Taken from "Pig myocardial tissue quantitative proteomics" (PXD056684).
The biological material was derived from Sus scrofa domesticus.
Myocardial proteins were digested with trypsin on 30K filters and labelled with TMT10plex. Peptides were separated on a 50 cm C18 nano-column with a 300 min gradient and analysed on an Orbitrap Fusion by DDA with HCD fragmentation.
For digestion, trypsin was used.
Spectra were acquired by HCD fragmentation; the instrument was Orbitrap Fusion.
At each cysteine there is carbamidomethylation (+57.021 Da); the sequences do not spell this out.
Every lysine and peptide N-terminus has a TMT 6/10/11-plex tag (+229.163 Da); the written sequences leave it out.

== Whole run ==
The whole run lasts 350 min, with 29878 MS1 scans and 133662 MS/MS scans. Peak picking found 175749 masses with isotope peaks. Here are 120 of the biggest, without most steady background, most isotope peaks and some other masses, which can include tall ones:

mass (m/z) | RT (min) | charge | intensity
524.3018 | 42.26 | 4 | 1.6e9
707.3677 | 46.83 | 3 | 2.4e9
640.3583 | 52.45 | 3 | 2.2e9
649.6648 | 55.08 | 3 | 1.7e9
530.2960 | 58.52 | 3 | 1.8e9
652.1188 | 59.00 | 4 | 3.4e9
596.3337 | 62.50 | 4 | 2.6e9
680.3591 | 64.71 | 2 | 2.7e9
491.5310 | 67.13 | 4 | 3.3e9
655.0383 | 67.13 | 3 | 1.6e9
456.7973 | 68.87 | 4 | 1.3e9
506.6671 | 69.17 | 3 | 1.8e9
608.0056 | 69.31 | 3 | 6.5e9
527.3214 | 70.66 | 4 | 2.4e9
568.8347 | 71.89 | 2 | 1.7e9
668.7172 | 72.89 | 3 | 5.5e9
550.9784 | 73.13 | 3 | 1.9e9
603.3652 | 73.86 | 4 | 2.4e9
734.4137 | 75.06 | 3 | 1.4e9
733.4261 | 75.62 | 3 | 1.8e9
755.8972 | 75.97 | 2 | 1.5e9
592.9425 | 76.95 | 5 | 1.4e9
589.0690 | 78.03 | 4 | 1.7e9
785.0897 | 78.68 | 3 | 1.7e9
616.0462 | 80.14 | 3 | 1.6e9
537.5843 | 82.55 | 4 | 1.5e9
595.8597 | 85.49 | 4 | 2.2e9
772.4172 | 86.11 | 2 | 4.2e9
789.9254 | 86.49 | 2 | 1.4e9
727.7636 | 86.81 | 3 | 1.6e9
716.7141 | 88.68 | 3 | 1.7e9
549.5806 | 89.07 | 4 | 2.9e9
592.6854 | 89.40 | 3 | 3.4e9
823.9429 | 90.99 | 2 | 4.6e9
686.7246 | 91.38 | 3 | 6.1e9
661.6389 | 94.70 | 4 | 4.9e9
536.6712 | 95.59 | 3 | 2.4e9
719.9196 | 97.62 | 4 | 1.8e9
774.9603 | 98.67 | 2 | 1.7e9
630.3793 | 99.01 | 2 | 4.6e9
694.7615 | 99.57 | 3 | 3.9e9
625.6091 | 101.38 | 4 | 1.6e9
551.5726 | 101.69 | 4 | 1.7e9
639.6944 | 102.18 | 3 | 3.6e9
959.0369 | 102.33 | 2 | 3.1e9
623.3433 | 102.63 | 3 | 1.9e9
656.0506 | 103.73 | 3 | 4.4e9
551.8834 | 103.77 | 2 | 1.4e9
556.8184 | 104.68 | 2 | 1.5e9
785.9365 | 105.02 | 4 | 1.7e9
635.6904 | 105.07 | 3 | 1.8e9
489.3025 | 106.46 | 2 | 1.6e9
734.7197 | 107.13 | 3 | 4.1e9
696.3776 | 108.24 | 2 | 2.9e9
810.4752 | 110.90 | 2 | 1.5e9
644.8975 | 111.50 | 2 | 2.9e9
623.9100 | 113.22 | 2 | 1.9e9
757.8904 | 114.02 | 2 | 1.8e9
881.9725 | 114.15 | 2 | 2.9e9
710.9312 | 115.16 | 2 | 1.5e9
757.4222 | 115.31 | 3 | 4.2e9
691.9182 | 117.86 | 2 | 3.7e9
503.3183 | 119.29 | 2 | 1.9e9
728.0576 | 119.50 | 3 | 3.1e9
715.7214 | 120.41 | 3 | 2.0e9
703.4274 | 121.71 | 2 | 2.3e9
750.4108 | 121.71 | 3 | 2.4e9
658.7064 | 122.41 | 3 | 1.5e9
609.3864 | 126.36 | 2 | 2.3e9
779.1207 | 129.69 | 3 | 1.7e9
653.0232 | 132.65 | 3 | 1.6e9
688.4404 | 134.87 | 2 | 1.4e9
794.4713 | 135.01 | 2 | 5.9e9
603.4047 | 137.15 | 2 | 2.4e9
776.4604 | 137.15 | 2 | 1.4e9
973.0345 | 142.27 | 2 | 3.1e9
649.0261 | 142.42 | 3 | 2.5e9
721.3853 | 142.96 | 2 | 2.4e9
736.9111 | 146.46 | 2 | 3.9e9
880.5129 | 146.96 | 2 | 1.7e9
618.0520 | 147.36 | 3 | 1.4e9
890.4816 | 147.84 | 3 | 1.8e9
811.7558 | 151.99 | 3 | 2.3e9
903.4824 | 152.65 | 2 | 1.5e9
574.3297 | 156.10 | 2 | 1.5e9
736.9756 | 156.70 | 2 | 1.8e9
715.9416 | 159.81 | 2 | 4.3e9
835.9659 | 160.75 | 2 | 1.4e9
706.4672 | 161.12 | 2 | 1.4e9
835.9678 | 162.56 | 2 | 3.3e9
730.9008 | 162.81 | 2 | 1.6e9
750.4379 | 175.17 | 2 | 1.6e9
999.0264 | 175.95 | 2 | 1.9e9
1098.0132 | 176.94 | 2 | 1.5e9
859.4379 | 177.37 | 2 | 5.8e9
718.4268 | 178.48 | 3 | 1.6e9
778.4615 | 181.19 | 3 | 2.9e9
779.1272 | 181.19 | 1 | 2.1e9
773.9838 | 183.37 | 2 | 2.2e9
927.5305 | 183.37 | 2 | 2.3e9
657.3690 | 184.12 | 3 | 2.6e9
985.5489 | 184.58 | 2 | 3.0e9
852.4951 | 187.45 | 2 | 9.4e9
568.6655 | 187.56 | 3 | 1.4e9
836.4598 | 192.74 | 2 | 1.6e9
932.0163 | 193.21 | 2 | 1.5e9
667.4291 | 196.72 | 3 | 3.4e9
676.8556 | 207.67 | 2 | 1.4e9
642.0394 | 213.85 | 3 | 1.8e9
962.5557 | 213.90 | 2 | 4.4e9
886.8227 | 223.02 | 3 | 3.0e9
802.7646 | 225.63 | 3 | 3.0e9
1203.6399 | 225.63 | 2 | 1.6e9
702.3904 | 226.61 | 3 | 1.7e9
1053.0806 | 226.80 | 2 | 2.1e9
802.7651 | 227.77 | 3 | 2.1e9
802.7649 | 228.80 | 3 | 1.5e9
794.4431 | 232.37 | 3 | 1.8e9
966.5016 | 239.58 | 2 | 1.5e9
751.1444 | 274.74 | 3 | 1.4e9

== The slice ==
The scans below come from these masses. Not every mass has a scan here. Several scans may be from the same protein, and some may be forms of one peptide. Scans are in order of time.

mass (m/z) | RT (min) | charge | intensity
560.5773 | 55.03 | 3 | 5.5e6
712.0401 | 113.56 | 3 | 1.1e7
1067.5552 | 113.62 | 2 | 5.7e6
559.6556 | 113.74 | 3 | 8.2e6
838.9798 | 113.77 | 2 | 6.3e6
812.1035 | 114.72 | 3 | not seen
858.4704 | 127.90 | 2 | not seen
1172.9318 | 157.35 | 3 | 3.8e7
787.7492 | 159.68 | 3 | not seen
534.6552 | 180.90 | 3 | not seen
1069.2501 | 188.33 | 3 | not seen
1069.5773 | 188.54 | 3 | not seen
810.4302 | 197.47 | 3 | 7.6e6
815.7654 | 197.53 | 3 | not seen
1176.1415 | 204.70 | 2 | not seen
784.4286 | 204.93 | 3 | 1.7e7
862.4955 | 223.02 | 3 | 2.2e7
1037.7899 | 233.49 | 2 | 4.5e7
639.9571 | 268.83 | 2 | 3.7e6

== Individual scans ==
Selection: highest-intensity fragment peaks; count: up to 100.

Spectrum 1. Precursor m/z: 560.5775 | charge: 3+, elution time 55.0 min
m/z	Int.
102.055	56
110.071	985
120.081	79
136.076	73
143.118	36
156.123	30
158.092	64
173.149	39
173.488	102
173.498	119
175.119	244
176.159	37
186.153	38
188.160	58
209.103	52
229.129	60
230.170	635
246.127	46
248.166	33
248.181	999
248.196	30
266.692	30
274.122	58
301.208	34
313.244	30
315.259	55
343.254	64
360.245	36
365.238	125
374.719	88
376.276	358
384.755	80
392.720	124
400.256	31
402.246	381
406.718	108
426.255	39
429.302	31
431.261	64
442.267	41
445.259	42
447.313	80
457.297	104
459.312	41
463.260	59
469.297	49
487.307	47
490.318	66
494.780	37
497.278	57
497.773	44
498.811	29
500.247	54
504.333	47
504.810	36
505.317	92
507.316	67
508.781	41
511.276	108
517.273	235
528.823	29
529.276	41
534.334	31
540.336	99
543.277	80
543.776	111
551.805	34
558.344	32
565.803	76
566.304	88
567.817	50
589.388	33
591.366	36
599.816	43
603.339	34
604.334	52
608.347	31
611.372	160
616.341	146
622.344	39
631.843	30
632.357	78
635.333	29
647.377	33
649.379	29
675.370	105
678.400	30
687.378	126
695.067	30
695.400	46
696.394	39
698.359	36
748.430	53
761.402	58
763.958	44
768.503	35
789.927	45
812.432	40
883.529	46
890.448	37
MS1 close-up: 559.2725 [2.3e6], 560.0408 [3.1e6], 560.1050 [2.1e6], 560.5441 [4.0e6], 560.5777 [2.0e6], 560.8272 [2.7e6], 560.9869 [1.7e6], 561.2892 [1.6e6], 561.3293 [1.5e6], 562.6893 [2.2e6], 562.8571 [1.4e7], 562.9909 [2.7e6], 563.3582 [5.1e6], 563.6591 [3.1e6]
Match: none found

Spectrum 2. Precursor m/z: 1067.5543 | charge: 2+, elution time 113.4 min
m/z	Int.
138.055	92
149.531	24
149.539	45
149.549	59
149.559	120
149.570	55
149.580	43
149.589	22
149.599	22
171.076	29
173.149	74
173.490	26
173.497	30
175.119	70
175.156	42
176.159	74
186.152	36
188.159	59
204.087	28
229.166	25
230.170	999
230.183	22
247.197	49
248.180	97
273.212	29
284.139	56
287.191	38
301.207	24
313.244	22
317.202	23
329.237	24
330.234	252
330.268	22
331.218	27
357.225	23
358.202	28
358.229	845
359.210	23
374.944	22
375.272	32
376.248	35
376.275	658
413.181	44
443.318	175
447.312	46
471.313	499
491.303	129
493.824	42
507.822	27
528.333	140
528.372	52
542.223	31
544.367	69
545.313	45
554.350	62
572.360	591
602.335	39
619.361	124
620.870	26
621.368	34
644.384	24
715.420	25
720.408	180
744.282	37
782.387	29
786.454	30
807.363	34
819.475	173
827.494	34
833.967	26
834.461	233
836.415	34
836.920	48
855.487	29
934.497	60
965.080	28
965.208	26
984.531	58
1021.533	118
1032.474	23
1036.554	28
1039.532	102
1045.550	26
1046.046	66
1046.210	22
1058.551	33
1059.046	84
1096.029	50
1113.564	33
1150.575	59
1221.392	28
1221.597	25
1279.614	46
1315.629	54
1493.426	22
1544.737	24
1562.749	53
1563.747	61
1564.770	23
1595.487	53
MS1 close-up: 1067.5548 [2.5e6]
Match: QITPWEESDVTQDK
Reliability: 99%
Protein: Palmdelphin (A0A4X1TVQ0)
Assigned peaks: 230.170 intact tag, 284.139 internal-PW, 330.234 a1, 358.229 b1, 376.275 y1, 413.181 internal-PWE, 443.318 a2, 471.313 b2, 491.303 y2, 542.223 internal-PWEE, 544.367 a3, 554.350 b3-H2O, 572.360 b3, 602.335 y3-NH3, 619.361 y3, 720.408 y4, 744.282 internal-PWEESD, 819.475 y5, 827.494 a5, 855.487 b5, 934.497 y6, 984.531 b6, 1021.533 y7, 1058.551 precursor-H2O 2+, 1059.046 precursor-NH3 2+, 1113.564 b7, 1150.575 y8, 1279.614 y9, 1315.629 b9, 1544.737 y11-H2O, 1562.749 y11, 1563.747 y11 13C

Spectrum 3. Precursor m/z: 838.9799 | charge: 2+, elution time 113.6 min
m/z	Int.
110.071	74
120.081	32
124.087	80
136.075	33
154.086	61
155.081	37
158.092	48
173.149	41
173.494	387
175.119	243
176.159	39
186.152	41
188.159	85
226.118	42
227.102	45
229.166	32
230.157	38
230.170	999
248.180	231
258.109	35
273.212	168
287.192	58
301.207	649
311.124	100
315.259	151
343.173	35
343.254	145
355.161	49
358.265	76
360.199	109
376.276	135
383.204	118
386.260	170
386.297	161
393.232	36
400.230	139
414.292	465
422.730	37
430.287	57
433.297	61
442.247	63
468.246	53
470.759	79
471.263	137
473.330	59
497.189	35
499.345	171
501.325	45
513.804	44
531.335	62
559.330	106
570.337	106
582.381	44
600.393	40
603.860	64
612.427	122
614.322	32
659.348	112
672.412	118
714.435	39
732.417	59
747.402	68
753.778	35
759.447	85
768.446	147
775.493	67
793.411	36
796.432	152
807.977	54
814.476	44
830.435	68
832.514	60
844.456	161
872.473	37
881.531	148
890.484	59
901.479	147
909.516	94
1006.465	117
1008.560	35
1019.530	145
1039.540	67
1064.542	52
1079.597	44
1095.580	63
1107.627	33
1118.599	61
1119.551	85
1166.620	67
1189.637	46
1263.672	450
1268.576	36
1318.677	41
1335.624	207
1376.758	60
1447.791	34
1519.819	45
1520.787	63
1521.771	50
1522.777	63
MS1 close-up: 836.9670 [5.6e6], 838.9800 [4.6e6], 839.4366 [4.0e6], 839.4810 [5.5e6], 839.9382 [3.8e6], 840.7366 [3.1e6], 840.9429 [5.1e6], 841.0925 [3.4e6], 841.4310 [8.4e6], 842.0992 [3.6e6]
Match: ALPAGELPEVAPGAR
Reliability: 99%
Protein: Bcl-2 Bcl-2 homology region 1-3 domain-containing protein (A0A8D0NLX7)
Assigned peaks: 158.092 y1-NH3, 175.119 y1, 226.118 internal-PAG, 230.170 intact tag, 258.109 internal-AGE, 273.212 a1, 301.207 b1, 355.161 internal-PAGE, 383.204 y4-NH3, 386.297 a2, 400.230 y4, 414.292 b2, 468.246 internal-PAGEL, 471.263 y5, 570.337 y6, 582.381 b4, 768.446 b6, 796.432 y8, 881.531 b7, 909.516 y9, 1095.580 y11, 1107.627 b9, 1166.620 y12, 1263.672 y13, 1376.758 y14
Another precursor seems to contribute: ISEISMEVAEQGR, charge 2, m/z 839.44; its peaks: 360.199 y3, 430.287 b2, 559.330 b3, 659.348 y6, 672.412 b4, 759.447 b5, 890.484 b6, 1006.465 y9, 1019.530 b7, 1118.599 b8, 1119.551 y10, 1189.637 b9, 1318.677 b10, 1335.624 y12

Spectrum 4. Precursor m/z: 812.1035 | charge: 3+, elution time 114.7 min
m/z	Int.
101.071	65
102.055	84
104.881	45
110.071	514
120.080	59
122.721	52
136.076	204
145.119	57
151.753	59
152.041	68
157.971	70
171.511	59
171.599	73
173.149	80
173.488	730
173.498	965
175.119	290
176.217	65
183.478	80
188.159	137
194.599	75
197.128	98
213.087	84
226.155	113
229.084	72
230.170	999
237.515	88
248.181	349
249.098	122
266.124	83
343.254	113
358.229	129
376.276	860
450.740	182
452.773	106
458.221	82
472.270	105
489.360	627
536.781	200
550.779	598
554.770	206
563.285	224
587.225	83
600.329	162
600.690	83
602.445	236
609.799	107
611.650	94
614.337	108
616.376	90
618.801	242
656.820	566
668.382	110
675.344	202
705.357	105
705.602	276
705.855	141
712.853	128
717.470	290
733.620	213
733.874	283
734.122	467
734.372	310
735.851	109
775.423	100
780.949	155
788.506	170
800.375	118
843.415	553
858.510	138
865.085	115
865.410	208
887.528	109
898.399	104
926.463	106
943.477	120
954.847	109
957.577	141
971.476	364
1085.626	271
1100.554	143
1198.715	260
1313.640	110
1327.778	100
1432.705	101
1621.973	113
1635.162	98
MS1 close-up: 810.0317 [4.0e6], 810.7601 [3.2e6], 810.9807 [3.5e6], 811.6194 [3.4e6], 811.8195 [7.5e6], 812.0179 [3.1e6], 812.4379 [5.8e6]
Match: QNQQDQHQIQVLEQSILR
Reliability: 99%
Protein: Palmdelphin (A0A4X1TVQ0)
Assigned peaks: 101.071 Q immonium, 102.055 E immonium, 110.071 H immonium, 175.119 y1, 230.170 intact tag, 358.229 b1, 458.221 internal-LEQS, 472.270 b2, 554.770 b7 2+, 600.329 b3, 609.799 b8-H2O 2+, 616.376 y5, 618.801 b8 2+, 675.344 b9 2+, 843.415 b5, 858.510 y7, 943.477 a6, 957.577 y8, 971.476 b6, 1085.626 y9, 1198.715 y10

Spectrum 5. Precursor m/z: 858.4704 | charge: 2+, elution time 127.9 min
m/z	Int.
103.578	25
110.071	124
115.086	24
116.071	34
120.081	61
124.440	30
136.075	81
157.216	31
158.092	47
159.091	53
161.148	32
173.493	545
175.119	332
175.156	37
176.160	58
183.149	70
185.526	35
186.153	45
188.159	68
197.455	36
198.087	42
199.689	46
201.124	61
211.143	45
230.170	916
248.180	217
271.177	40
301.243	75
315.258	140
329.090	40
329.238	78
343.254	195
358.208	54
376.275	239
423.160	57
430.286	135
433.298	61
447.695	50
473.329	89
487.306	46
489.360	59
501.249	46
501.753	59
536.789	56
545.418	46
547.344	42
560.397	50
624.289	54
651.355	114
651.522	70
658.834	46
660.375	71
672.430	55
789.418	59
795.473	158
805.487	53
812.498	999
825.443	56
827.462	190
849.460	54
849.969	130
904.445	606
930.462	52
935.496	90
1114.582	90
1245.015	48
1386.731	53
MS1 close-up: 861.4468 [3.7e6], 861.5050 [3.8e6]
Match: LSTEEDPLVQSLR
Reliability: 99%
Protein: Terpene cyclase/mutase family member (LSS, A0A4X1T3J6)
Assigned peaks: 158.092 y1-NH3, 175.119 y1, 230.170 intact tag, 271.177 y2-NH3, 315.258 a1, 343.254 b1, 358.208 y3-NH3, 430.286 b2, 660.375 b4, 789.418 b5, 795.473 y7-NH3, 812.498 y7, 849.460 precursor-H2O 2+, 904.445 b6, 1114.582 b8

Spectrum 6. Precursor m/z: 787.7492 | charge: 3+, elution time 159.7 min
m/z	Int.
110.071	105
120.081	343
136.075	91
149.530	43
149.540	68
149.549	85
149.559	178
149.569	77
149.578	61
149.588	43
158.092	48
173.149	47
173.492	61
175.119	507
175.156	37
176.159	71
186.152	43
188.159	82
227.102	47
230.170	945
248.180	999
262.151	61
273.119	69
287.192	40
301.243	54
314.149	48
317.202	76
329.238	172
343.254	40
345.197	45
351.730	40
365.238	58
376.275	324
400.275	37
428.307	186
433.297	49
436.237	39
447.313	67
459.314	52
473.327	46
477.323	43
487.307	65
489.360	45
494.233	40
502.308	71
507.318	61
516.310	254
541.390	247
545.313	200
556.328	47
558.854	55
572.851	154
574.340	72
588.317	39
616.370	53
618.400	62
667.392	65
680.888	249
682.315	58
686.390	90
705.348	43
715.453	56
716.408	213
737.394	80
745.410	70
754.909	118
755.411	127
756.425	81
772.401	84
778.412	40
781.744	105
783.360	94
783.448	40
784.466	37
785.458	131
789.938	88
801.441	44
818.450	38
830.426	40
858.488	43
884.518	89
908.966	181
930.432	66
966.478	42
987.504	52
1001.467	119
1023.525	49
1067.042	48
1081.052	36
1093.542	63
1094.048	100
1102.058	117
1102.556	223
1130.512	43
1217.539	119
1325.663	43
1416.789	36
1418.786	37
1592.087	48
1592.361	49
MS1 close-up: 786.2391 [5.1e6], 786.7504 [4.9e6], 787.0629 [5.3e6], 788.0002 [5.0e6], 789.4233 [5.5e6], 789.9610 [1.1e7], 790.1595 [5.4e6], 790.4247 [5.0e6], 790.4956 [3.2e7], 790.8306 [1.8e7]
Match: SLDKEISEAFTSTGFDR
Reliability: 99%
Protein: Bcl-2 Bcl-2 homology region 1-3 domain-containing protein (A0A8D0NLX7)
Assigned peaks: 120.081 F immonium, 158.092 y1-NH3, 175.119 y1, 230.170 intact tag, 273.119 y2-NH3, 317.202 b1, 494.233 y4, 516.310 b5 2+, 545.313 b3, 572.851 b6 2+, 616.370 b7 2+, 680.888 b8 2+, 682.315 y6, 716.408 b9 2+, 781.744 precursor-H2O 3+, 783.360 y7, 789.938 b10 2+, 908.966 y14 2+, 930.432 y8, 966.478 y15 2+, 1001.467 y9, 1130.512 y10, 1217.539 y11

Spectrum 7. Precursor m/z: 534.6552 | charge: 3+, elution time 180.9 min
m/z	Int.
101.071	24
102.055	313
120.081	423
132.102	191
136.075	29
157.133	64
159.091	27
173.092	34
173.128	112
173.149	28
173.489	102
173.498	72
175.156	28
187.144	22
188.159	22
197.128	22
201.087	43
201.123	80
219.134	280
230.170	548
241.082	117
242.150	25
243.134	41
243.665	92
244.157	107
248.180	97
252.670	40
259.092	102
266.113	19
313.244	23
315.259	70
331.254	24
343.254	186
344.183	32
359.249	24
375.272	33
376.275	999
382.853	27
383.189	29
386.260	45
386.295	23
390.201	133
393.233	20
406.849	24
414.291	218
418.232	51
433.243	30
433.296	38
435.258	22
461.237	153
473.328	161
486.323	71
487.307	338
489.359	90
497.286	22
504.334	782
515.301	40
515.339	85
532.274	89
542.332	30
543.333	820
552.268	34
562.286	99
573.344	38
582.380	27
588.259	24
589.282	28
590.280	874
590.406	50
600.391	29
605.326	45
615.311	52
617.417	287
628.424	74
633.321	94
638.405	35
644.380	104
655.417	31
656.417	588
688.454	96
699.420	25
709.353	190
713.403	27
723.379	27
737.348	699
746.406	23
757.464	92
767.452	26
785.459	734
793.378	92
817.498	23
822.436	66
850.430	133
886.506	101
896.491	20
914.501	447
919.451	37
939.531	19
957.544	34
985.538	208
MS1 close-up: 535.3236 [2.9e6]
Match: LAELEEALQK
Reliability: 99%
Protein: Keratin, type II cytoskeletal 5 (KRT5, P13647, Homo sapiens) (or a close relative), a common contaminant
Assigned peaks: 101.071 Q immonium, 102.055 E immonium, 173.092 internal-AE-CO, 201.087 internal-AE, 230.170 intact tag, 241.082 internal-EE-H2O, 242.150 internal-LQ, 243.134 internal-EL, 244.157 y2-NH3 2+, 252.670 y2 2+, 259.092 internal-EE, 315.259 a1, 343.254 b1, 359.249 y1-NH3, 376.275 y1, 386.295 a2, 414.291 b2, 486.323 y2-H2O, 487.307 y2-NH3, 504.334 y2, 515.339 a3, 543.333 b3, 600.391 y3-NH3, 617.417 y3, 628.424 a4, 638.405 b4-H2O, 656.417 b4, 688.454 y4, 757.464 a5, 767.452 b5-H2O, 785.459 b5, 817.498 y5, 886.506 a6, 896.491 b6-H2O, 914.501 b6, 957.544 a7, 985.538 b7

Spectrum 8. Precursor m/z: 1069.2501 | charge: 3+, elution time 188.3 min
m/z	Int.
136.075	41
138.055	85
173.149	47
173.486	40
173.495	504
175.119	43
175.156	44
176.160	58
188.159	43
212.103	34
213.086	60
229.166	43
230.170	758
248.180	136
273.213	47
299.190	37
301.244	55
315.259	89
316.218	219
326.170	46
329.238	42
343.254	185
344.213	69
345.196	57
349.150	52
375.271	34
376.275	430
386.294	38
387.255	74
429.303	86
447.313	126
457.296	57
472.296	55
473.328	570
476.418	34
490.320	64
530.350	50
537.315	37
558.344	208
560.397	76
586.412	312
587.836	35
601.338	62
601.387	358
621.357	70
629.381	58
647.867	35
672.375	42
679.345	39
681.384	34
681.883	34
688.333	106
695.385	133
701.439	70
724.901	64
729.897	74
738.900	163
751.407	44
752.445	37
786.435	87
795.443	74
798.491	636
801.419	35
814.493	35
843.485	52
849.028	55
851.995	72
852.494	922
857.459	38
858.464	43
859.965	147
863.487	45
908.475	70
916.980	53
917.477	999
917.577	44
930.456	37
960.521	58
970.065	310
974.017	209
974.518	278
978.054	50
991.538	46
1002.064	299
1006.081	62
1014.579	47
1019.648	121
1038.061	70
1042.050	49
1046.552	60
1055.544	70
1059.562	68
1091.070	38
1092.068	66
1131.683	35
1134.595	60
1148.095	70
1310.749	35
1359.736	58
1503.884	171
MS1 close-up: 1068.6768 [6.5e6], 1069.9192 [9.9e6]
Match: VEKEETSGASIEDIYANIPDLPK
Reliability: 99%
Protein: Palmdelphin (A0A4X1TVQ0)
Assigned peaks: 136.075 Y immonium, 230.170 intact tag, 301.244 a1, 326.170 internal-IPD, 329.238 b1, 349.150 internal-YAN, 376.275 y1, 473.328 y2, 537.315 b5 2+, 586.412 y3, 587.836 b6 2+, 621.357 y9-H2O 2+, 695.385 b9 2+, 701.439 y4, 729.897 b10-H2O 2+, 738.900 b10 2+, 786.435 b11-H2O 2+, 795.443 b11 2+, 798.491 y5, 859.965 b12 2+, 908.475 b13-H2O 2+, 917.477 b13 2+, 974.017 b14 2+, 974.518 b14 2+ 13C, 1046.552 b15-H2O 2+, 1055.544 b15 2+, 1091.070 b16 2+, 1148.095 b17 2+

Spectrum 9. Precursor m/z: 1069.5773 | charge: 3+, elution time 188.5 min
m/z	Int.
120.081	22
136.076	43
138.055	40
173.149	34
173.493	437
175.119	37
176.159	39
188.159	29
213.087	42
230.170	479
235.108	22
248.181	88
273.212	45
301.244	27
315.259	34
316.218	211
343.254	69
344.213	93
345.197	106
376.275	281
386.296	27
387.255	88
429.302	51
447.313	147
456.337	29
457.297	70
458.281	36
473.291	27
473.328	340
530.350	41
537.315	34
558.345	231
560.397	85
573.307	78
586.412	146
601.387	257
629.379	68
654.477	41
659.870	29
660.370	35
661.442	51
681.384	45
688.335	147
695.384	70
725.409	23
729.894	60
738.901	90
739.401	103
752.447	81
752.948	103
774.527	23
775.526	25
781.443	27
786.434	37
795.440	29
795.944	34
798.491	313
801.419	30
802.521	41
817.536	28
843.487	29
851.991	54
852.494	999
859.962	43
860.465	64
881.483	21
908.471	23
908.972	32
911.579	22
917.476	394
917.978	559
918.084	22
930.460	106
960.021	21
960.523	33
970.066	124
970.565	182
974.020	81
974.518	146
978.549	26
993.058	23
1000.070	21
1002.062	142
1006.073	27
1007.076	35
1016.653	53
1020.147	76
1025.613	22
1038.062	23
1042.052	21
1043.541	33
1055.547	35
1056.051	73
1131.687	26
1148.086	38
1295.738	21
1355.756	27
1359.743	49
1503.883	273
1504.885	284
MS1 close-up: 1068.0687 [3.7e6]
Match: VEKEETSGASIEDIYANIPDLPK selected as M+1
Reliability: 70%
Also possible: VEKEETSGASIEDIYAN(deam)IPDLPK (20%)
Protein: Palmdelphin (A0A4X1TVQ0)
Assigned peaks (best match): 136.076 Y immonium, 230.170 intact tag, 301.244 a1, 376.275 y1, 458.281 b2, 473.328 y2, 537.315 b5 2+, 586.412 y3, 659.870 b8 2+, 660.370 b8 2+ 13C, 695.384 b9 2+, 729.894 b10-H2O 2+, 738.901 b10 2+, 739.401 b10 2+ 13C, 786.434 b11-H2O 2+, 795.440 b11 2+, 795.944 b11 2+ 13C, 798.491 y5, 859.962 b12 2+, 860.465 b12 2+ 13C, 908.471 b13-H2O 2+, 908.972 b13-H2O 2+ 13C, 911.579 y6, 917.476 b13 2+, 917.978 b13 2+ 13C, 974.020 b14 2+, 974.518 b14 2+ 13C, 1025.613 y7, 1055.547 b15 2+, 1056.051 b15 2+ 13C, 1148.086 b17 2+

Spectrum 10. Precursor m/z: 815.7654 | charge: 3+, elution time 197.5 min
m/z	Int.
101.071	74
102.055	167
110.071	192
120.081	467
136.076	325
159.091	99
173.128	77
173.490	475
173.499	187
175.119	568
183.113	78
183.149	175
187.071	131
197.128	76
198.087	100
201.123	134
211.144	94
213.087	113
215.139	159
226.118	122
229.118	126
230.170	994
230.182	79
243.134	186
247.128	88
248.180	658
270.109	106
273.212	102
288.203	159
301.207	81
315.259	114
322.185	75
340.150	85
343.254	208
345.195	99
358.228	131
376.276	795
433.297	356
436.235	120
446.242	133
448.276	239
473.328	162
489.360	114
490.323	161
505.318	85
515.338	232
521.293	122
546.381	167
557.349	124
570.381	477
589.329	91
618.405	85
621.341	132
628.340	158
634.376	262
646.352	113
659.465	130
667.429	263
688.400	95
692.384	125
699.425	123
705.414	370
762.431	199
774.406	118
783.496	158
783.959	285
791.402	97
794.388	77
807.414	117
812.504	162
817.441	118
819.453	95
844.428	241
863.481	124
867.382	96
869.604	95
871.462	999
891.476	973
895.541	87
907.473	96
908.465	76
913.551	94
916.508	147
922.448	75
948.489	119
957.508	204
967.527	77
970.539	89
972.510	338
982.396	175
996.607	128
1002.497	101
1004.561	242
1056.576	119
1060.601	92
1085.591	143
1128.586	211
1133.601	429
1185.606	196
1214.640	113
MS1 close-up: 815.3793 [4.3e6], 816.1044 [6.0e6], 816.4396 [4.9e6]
Match: ITAPSLTEAM(ox)GPDVEVTAIER
Reliability: 90%
Protein: Bcl-2 Bcl-2 homology region 1-3 domain-containing protein (A0A8D0NLX7)
Assigned peaks: 102.055 E immonium, 175.119 y1, 230.170 intact tag, 315.259 a1, 343.254 b1, 515.338 b3, 589.329 y5, 688.400 y6, 699.425 b5, 812.504 b6, 817.441 y7, 895.541 b7-H2O, 913.551 b7, 916.508 y8, 1128.586 y10, 1185.606 y11
Another precursor seems to contribute: QYLAGELEVELTPQGTLAER, charge 3, m/z 816.10; its peaks: 521.293 b2, 634.376 b3, 646.352 y6, 705.414 b4, 762.431 b5, 774.406 y7, 871.462 y8, 891.476 b6, 972.510 y9, 1004.561 b7, 1085.591 y10, 1133.601 b8, 1214.640 y11

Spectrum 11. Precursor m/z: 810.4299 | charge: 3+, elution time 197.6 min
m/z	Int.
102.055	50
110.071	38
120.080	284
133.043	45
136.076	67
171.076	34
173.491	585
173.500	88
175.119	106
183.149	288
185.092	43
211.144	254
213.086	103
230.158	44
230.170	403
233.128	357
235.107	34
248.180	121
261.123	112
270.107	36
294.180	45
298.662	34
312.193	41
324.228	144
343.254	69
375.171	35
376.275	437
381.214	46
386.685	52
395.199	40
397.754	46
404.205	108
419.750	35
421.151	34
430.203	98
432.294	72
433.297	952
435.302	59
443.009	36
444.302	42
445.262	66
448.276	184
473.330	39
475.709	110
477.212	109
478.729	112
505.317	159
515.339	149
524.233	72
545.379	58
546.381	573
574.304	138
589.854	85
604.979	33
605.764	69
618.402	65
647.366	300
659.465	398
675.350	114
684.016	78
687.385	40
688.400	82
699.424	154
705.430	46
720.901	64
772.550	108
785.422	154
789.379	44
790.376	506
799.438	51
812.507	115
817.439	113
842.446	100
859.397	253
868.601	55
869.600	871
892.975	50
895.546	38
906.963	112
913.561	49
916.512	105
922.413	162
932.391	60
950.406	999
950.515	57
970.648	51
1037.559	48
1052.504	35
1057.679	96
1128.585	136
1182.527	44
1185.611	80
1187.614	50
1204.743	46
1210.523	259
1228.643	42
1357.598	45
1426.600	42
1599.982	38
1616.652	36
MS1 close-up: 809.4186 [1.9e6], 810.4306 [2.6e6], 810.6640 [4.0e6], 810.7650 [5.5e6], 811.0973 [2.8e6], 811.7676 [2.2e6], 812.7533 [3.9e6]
Compared with scan 10, this peptide measures about 16.01 Da lighter. Shared peaks include scan 10's b6, b7, y1, y6, y7, y8, y10 and y11.
Match: ITAPSLTEAMGPDVEVTAIER
Reliability: 90%
Protein: Bcl-2 Bcl-2 homology region 1-3 domain-containing protein (A0A8D0NLX7)
Assigned peaks: 102.055 E immonium, 175.119 y1, 230.170 intact tag, 343.254 b1, 444.302 b2, 515.339 b3, 688.400 y6, 699.424 b5, 799.438 y7-H2O, 812.507 b6, 817.439 y7, 895.546 b7-H2O, 913.561 b7, 916.512 y8, 1128.585 y10, 1185.611 y11

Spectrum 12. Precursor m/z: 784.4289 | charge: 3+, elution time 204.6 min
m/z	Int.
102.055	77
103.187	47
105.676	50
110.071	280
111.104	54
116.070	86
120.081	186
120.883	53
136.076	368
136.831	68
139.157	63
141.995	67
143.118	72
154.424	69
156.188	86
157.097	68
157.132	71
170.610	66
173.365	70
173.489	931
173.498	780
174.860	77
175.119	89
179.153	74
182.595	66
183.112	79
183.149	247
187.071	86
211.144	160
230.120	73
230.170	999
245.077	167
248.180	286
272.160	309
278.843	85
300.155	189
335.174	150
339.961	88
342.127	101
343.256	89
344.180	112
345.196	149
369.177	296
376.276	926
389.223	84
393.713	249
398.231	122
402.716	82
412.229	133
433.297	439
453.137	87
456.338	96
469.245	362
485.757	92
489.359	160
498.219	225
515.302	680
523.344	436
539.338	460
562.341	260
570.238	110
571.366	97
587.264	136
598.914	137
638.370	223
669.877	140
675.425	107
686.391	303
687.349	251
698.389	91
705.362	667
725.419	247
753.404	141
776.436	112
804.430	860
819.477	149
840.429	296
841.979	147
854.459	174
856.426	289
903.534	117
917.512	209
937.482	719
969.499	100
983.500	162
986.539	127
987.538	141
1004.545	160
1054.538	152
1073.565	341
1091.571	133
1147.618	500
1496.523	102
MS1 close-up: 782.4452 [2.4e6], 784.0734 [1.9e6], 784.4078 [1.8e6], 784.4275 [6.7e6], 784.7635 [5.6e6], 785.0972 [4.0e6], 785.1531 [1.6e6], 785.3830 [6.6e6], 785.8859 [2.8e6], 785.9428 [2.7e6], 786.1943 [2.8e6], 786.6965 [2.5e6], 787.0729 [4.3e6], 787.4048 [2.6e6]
Match: TGESTVLSSIPLPSDDFK
Reliability: 99%
Protein: Palmdelphin (A0A4X1TVQ0)
Assigned peaks: 102.055 E immonium, 120.081 F immonium, 230.170 intact tag, 376.276 y1, 469.245 y6 2+, 523.344 y2, 638.370 y3, 687.349 b5-H2O, 705.362 b5, 753.404 y4, 776.436 a6, 804.430 b6, 840.429 y5, 917.512 b7, 937.482 y6, 986.539 b8-H2O, 987.538 b8-H2O 13C, 1004.545 b8, 1073.565 b9-H2O, 1091.571 b9, 1147.618 y8

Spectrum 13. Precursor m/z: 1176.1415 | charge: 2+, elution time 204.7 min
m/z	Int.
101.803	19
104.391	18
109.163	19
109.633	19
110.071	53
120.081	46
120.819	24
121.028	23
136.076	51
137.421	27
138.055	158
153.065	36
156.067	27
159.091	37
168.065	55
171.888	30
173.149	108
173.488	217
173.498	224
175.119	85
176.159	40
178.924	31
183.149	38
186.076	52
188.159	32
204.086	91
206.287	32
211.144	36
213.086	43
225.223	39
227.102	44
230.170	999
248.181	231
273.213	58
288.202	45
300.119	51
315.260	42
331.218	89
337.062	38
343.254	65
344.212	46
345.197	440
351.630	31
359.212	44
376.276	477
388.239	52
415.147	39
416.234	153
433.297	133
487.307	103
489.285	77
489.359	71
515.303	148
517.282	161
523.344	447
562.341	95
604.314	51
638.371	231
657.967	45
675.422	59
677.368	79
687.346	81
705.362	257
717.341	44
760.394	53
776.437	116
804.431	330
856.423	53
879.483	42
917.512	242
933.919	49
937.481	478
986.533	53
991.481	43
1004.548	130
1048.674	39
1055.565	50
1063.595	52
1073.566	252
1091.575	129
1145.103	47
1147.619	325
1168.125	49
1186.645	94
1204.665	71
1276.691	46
Same neutral mass as scan 12, in a different charge state and at about the same time. Recurring here: that scan's b7, b8, b9, y1, y2, y3, y6 and y8.
Match: TGESTVLSSIPLPSDDFK
Reliability: 99%
Protein: Palmdelphin (A0A4X1TVQ0)
Assigned peaks: 120.081 F immonium, 183.149 internal-IP-CO, 211.144 internal-IP, 230.170 intact tag, 300.119 internal-PSD, 331.218 b1, 376.276 y1, 388.239 b2, 415.147 internal-PSDD, 489.285 a3, 517.282 b3, 523.344 y2, 604.314 b4, 638.371 y3, 677.368 a5, 687.346 b5-H2O, 705.362 b5, 776.437 a6, 804.431 b6, 917.512 b7, 937.481 y6, 986.533 b8-H2O, 1004.548 b8, 1073.566 b9-H2O, 1091.575 b9, 1147.619 y8, 1186.645 b10-H2O, 1204.665 b10

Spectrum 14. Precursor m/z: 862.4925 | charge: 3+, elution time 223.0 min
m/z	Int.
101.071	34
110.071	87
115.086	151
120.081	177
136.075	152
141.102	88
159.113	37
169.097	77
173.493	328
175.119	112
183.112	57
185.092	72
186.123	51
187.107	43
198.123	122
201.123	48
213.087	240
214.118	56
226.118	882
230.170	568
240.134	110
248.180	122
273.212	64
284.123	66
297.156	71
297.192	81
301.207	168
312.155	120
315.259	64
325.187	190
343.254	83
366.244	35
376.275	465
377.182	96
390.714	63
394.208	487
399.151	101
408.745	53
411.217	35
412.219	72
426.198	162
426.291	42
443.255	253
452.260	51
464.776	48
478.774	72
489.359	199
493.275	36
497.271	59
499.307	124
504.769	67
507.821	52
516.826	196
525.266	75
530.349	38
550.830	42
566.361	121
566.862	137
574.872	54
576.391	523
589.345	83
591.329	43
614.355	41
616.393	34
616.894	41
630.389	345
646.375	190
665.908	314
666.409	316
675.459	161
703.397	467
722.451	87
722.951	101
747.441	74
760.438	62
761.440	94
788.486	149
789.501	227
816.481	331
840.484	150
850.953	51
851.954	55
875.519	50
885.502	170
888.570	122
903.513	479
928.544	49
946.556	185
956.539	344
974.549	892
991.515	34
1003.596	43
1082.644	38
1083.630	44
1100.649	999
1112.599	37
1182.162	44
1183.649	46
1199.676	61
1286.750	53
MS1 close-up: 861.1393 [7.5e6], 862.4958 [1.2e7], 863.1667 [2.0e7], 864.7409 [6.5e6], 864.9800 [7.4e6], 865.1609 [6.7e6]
Match: not identified
Part of the spectrum fits: APTFGISAPQVSVPDVNVSLK, charge 3, m/z 862.16; its peaks: 376.275 y1, 489.359 y2, 499.307 b3, 576.391 y3, 646.375 b4, 675.459 y4, 703.397 b5, 789.501 y5, 816.481 b6, 888.570 y6, 903.513 b7, 974.549 b8, 1003.596 y7, 1100.649 y8, 1286.750 y10

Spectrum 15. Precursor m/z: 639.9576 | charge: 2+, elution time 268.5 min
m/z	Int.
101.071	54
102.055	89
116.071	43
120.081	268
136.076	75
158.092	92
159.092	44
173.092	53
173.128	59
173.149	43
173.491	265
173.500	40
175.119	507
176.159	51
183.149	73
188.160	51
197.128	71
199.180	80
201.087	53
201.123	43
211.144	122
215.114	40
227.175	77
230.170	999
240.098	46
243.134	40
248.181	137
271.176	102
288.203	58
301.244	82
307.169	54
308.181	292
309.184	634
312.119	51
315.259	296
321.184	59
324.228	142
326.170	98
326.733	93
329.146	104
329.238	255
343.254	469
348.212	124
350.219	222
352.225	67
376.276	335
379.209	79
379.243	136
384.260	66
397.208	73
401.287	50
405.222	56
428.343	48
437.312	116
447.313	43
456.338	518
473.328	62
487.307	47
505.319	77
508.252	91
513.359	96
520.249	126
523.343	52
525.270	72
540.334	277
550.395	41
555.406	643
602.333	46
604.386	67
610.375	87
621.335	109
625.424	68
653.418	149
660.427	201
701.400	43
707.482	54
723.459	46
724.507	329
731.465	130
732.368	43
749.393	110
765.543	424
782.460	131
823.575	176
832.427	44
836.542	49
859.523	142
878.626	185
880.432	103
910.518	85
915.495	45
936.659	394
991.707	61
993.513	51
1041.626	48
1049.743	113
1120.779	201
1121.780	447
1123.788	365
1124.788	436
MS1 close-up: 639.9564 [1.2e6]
Match: ILVPLILLR
Reliability: 99%
Protein: Bcl-2 Bcl-2 homology region 1-3 domain-containing protein (A0A8D0NLX7)
Assigned peaks: 158.092 y1-NH3, 175.119 y1, 230.170 intact tag, 271.176 y2-NH3, 288.203 y2, 315.259 a1, 324.228 internal-PLI, 343.254 b1, 384.260 y3-NH3, 401.287 y3, 428.343 a2, 437.312 internal-PLIL, 456.338 b2, 550.395 internal-PLILL, 555.406 b3, 707.482 y6-NH3, 724.507 y6, 765.543 b5, 823.575 y7, 878.626 b6, 936.659 y8, 991.707 b7

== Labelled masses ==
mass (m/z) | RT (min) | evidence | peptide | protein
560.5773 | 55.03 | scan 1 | unassigned | -
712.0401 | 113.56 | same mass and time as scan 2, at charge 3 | QITPWEESDVTQDK | Palmdelphin (A0A4X1TVQ0)
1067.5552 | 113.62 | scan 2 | QITPWEESDVTQDK | Palmdelphin (A0A4X1TVQ0)
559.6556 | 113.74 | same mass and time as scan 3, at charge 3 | ALPAGELPEVAPGAR | Bcl-2 Bcl-2 homology region 1-3 domain-containing protein (A0A8D0NLX7)
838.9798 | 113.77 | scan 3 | ALPAGELPEVAPGAR | Bcl-2 Bcl-2 homology region 1-3 domain-containing protein (A0A8D0NLX7)
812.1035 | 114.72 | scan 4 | QNQQDQHQIQVLEQSILR | Palmdelphin (A0A4X1TVQ0)
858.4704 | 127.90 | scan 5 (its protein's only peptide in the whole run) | LSTEEDPLVQSLR | LSS (rests on one peptide)
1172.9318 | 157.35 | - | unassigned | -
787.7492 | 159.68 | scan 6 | SLDKEISEAFTSTGFDR | Bcl-2 Bcl-2 homology region 1-3 domain-containing protein (A0A8D0NLX7)
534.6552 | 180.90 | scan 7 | LAELEEALQK | KRT5 of Homo sapiens (or a close relative), a contaminant
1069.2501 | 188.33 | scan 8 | VEKEETSGASIEDIYANIPDLPK | Palmdelphin (A0A4X1TVQ0)
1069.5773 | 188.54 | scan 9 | VEKEETSGASIEDIYANIPDLPK selected as M+1 (uncertain) | Palmdelphin (A0A4X1TVQ0)
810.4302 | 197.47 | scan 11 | ITAPSLTEAMGPDVEVTAIER | Bcl-2 Bcl-2 homology region 1-3 domain-containing protein (A0A8D0NLX7)
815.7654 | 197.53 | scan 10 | ITAPSLTEAM(ox)GPDVEVTAIER | Bcl-2 Bcl-2 homology region 1-3 domain-containing protein (A0A8D0NLX7)
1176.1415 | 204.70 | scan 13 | TGESTVLSSIPLPSDDFK | Palmdelphin (A0A4X1TVQ0)
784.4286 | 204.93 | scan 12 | TGESTVLSSIPLPSDDFK | Palmdelphin (A0A4X1TVQ0)
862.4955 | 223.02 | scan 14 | unassigned | -
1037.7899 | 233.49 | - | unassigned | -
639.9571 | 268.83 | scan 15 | ILVPLILLR | Bcl-2 Bcl-2 homology region 1-3 domain-containing protein (A0A8D0NLX7)

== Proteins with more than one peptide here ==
- Scans 2, 4, 8, 9, 12 and 13: 4 peptides of Palmdelphin (A0A4X1TVQ0). These scans cover residues 67-84, 126-148, 186-203 and 347-360 of its 584 residues.
- Scans 3, 6, 10, 11 and 15: 4 peptides of Bcl-2 Bcl-2 homology region 1-3 domain-containing protein (A0A8D0NLX7). These scans cover residues 68-84, 172-180, 347-361 and 368-388 of its 484 residues.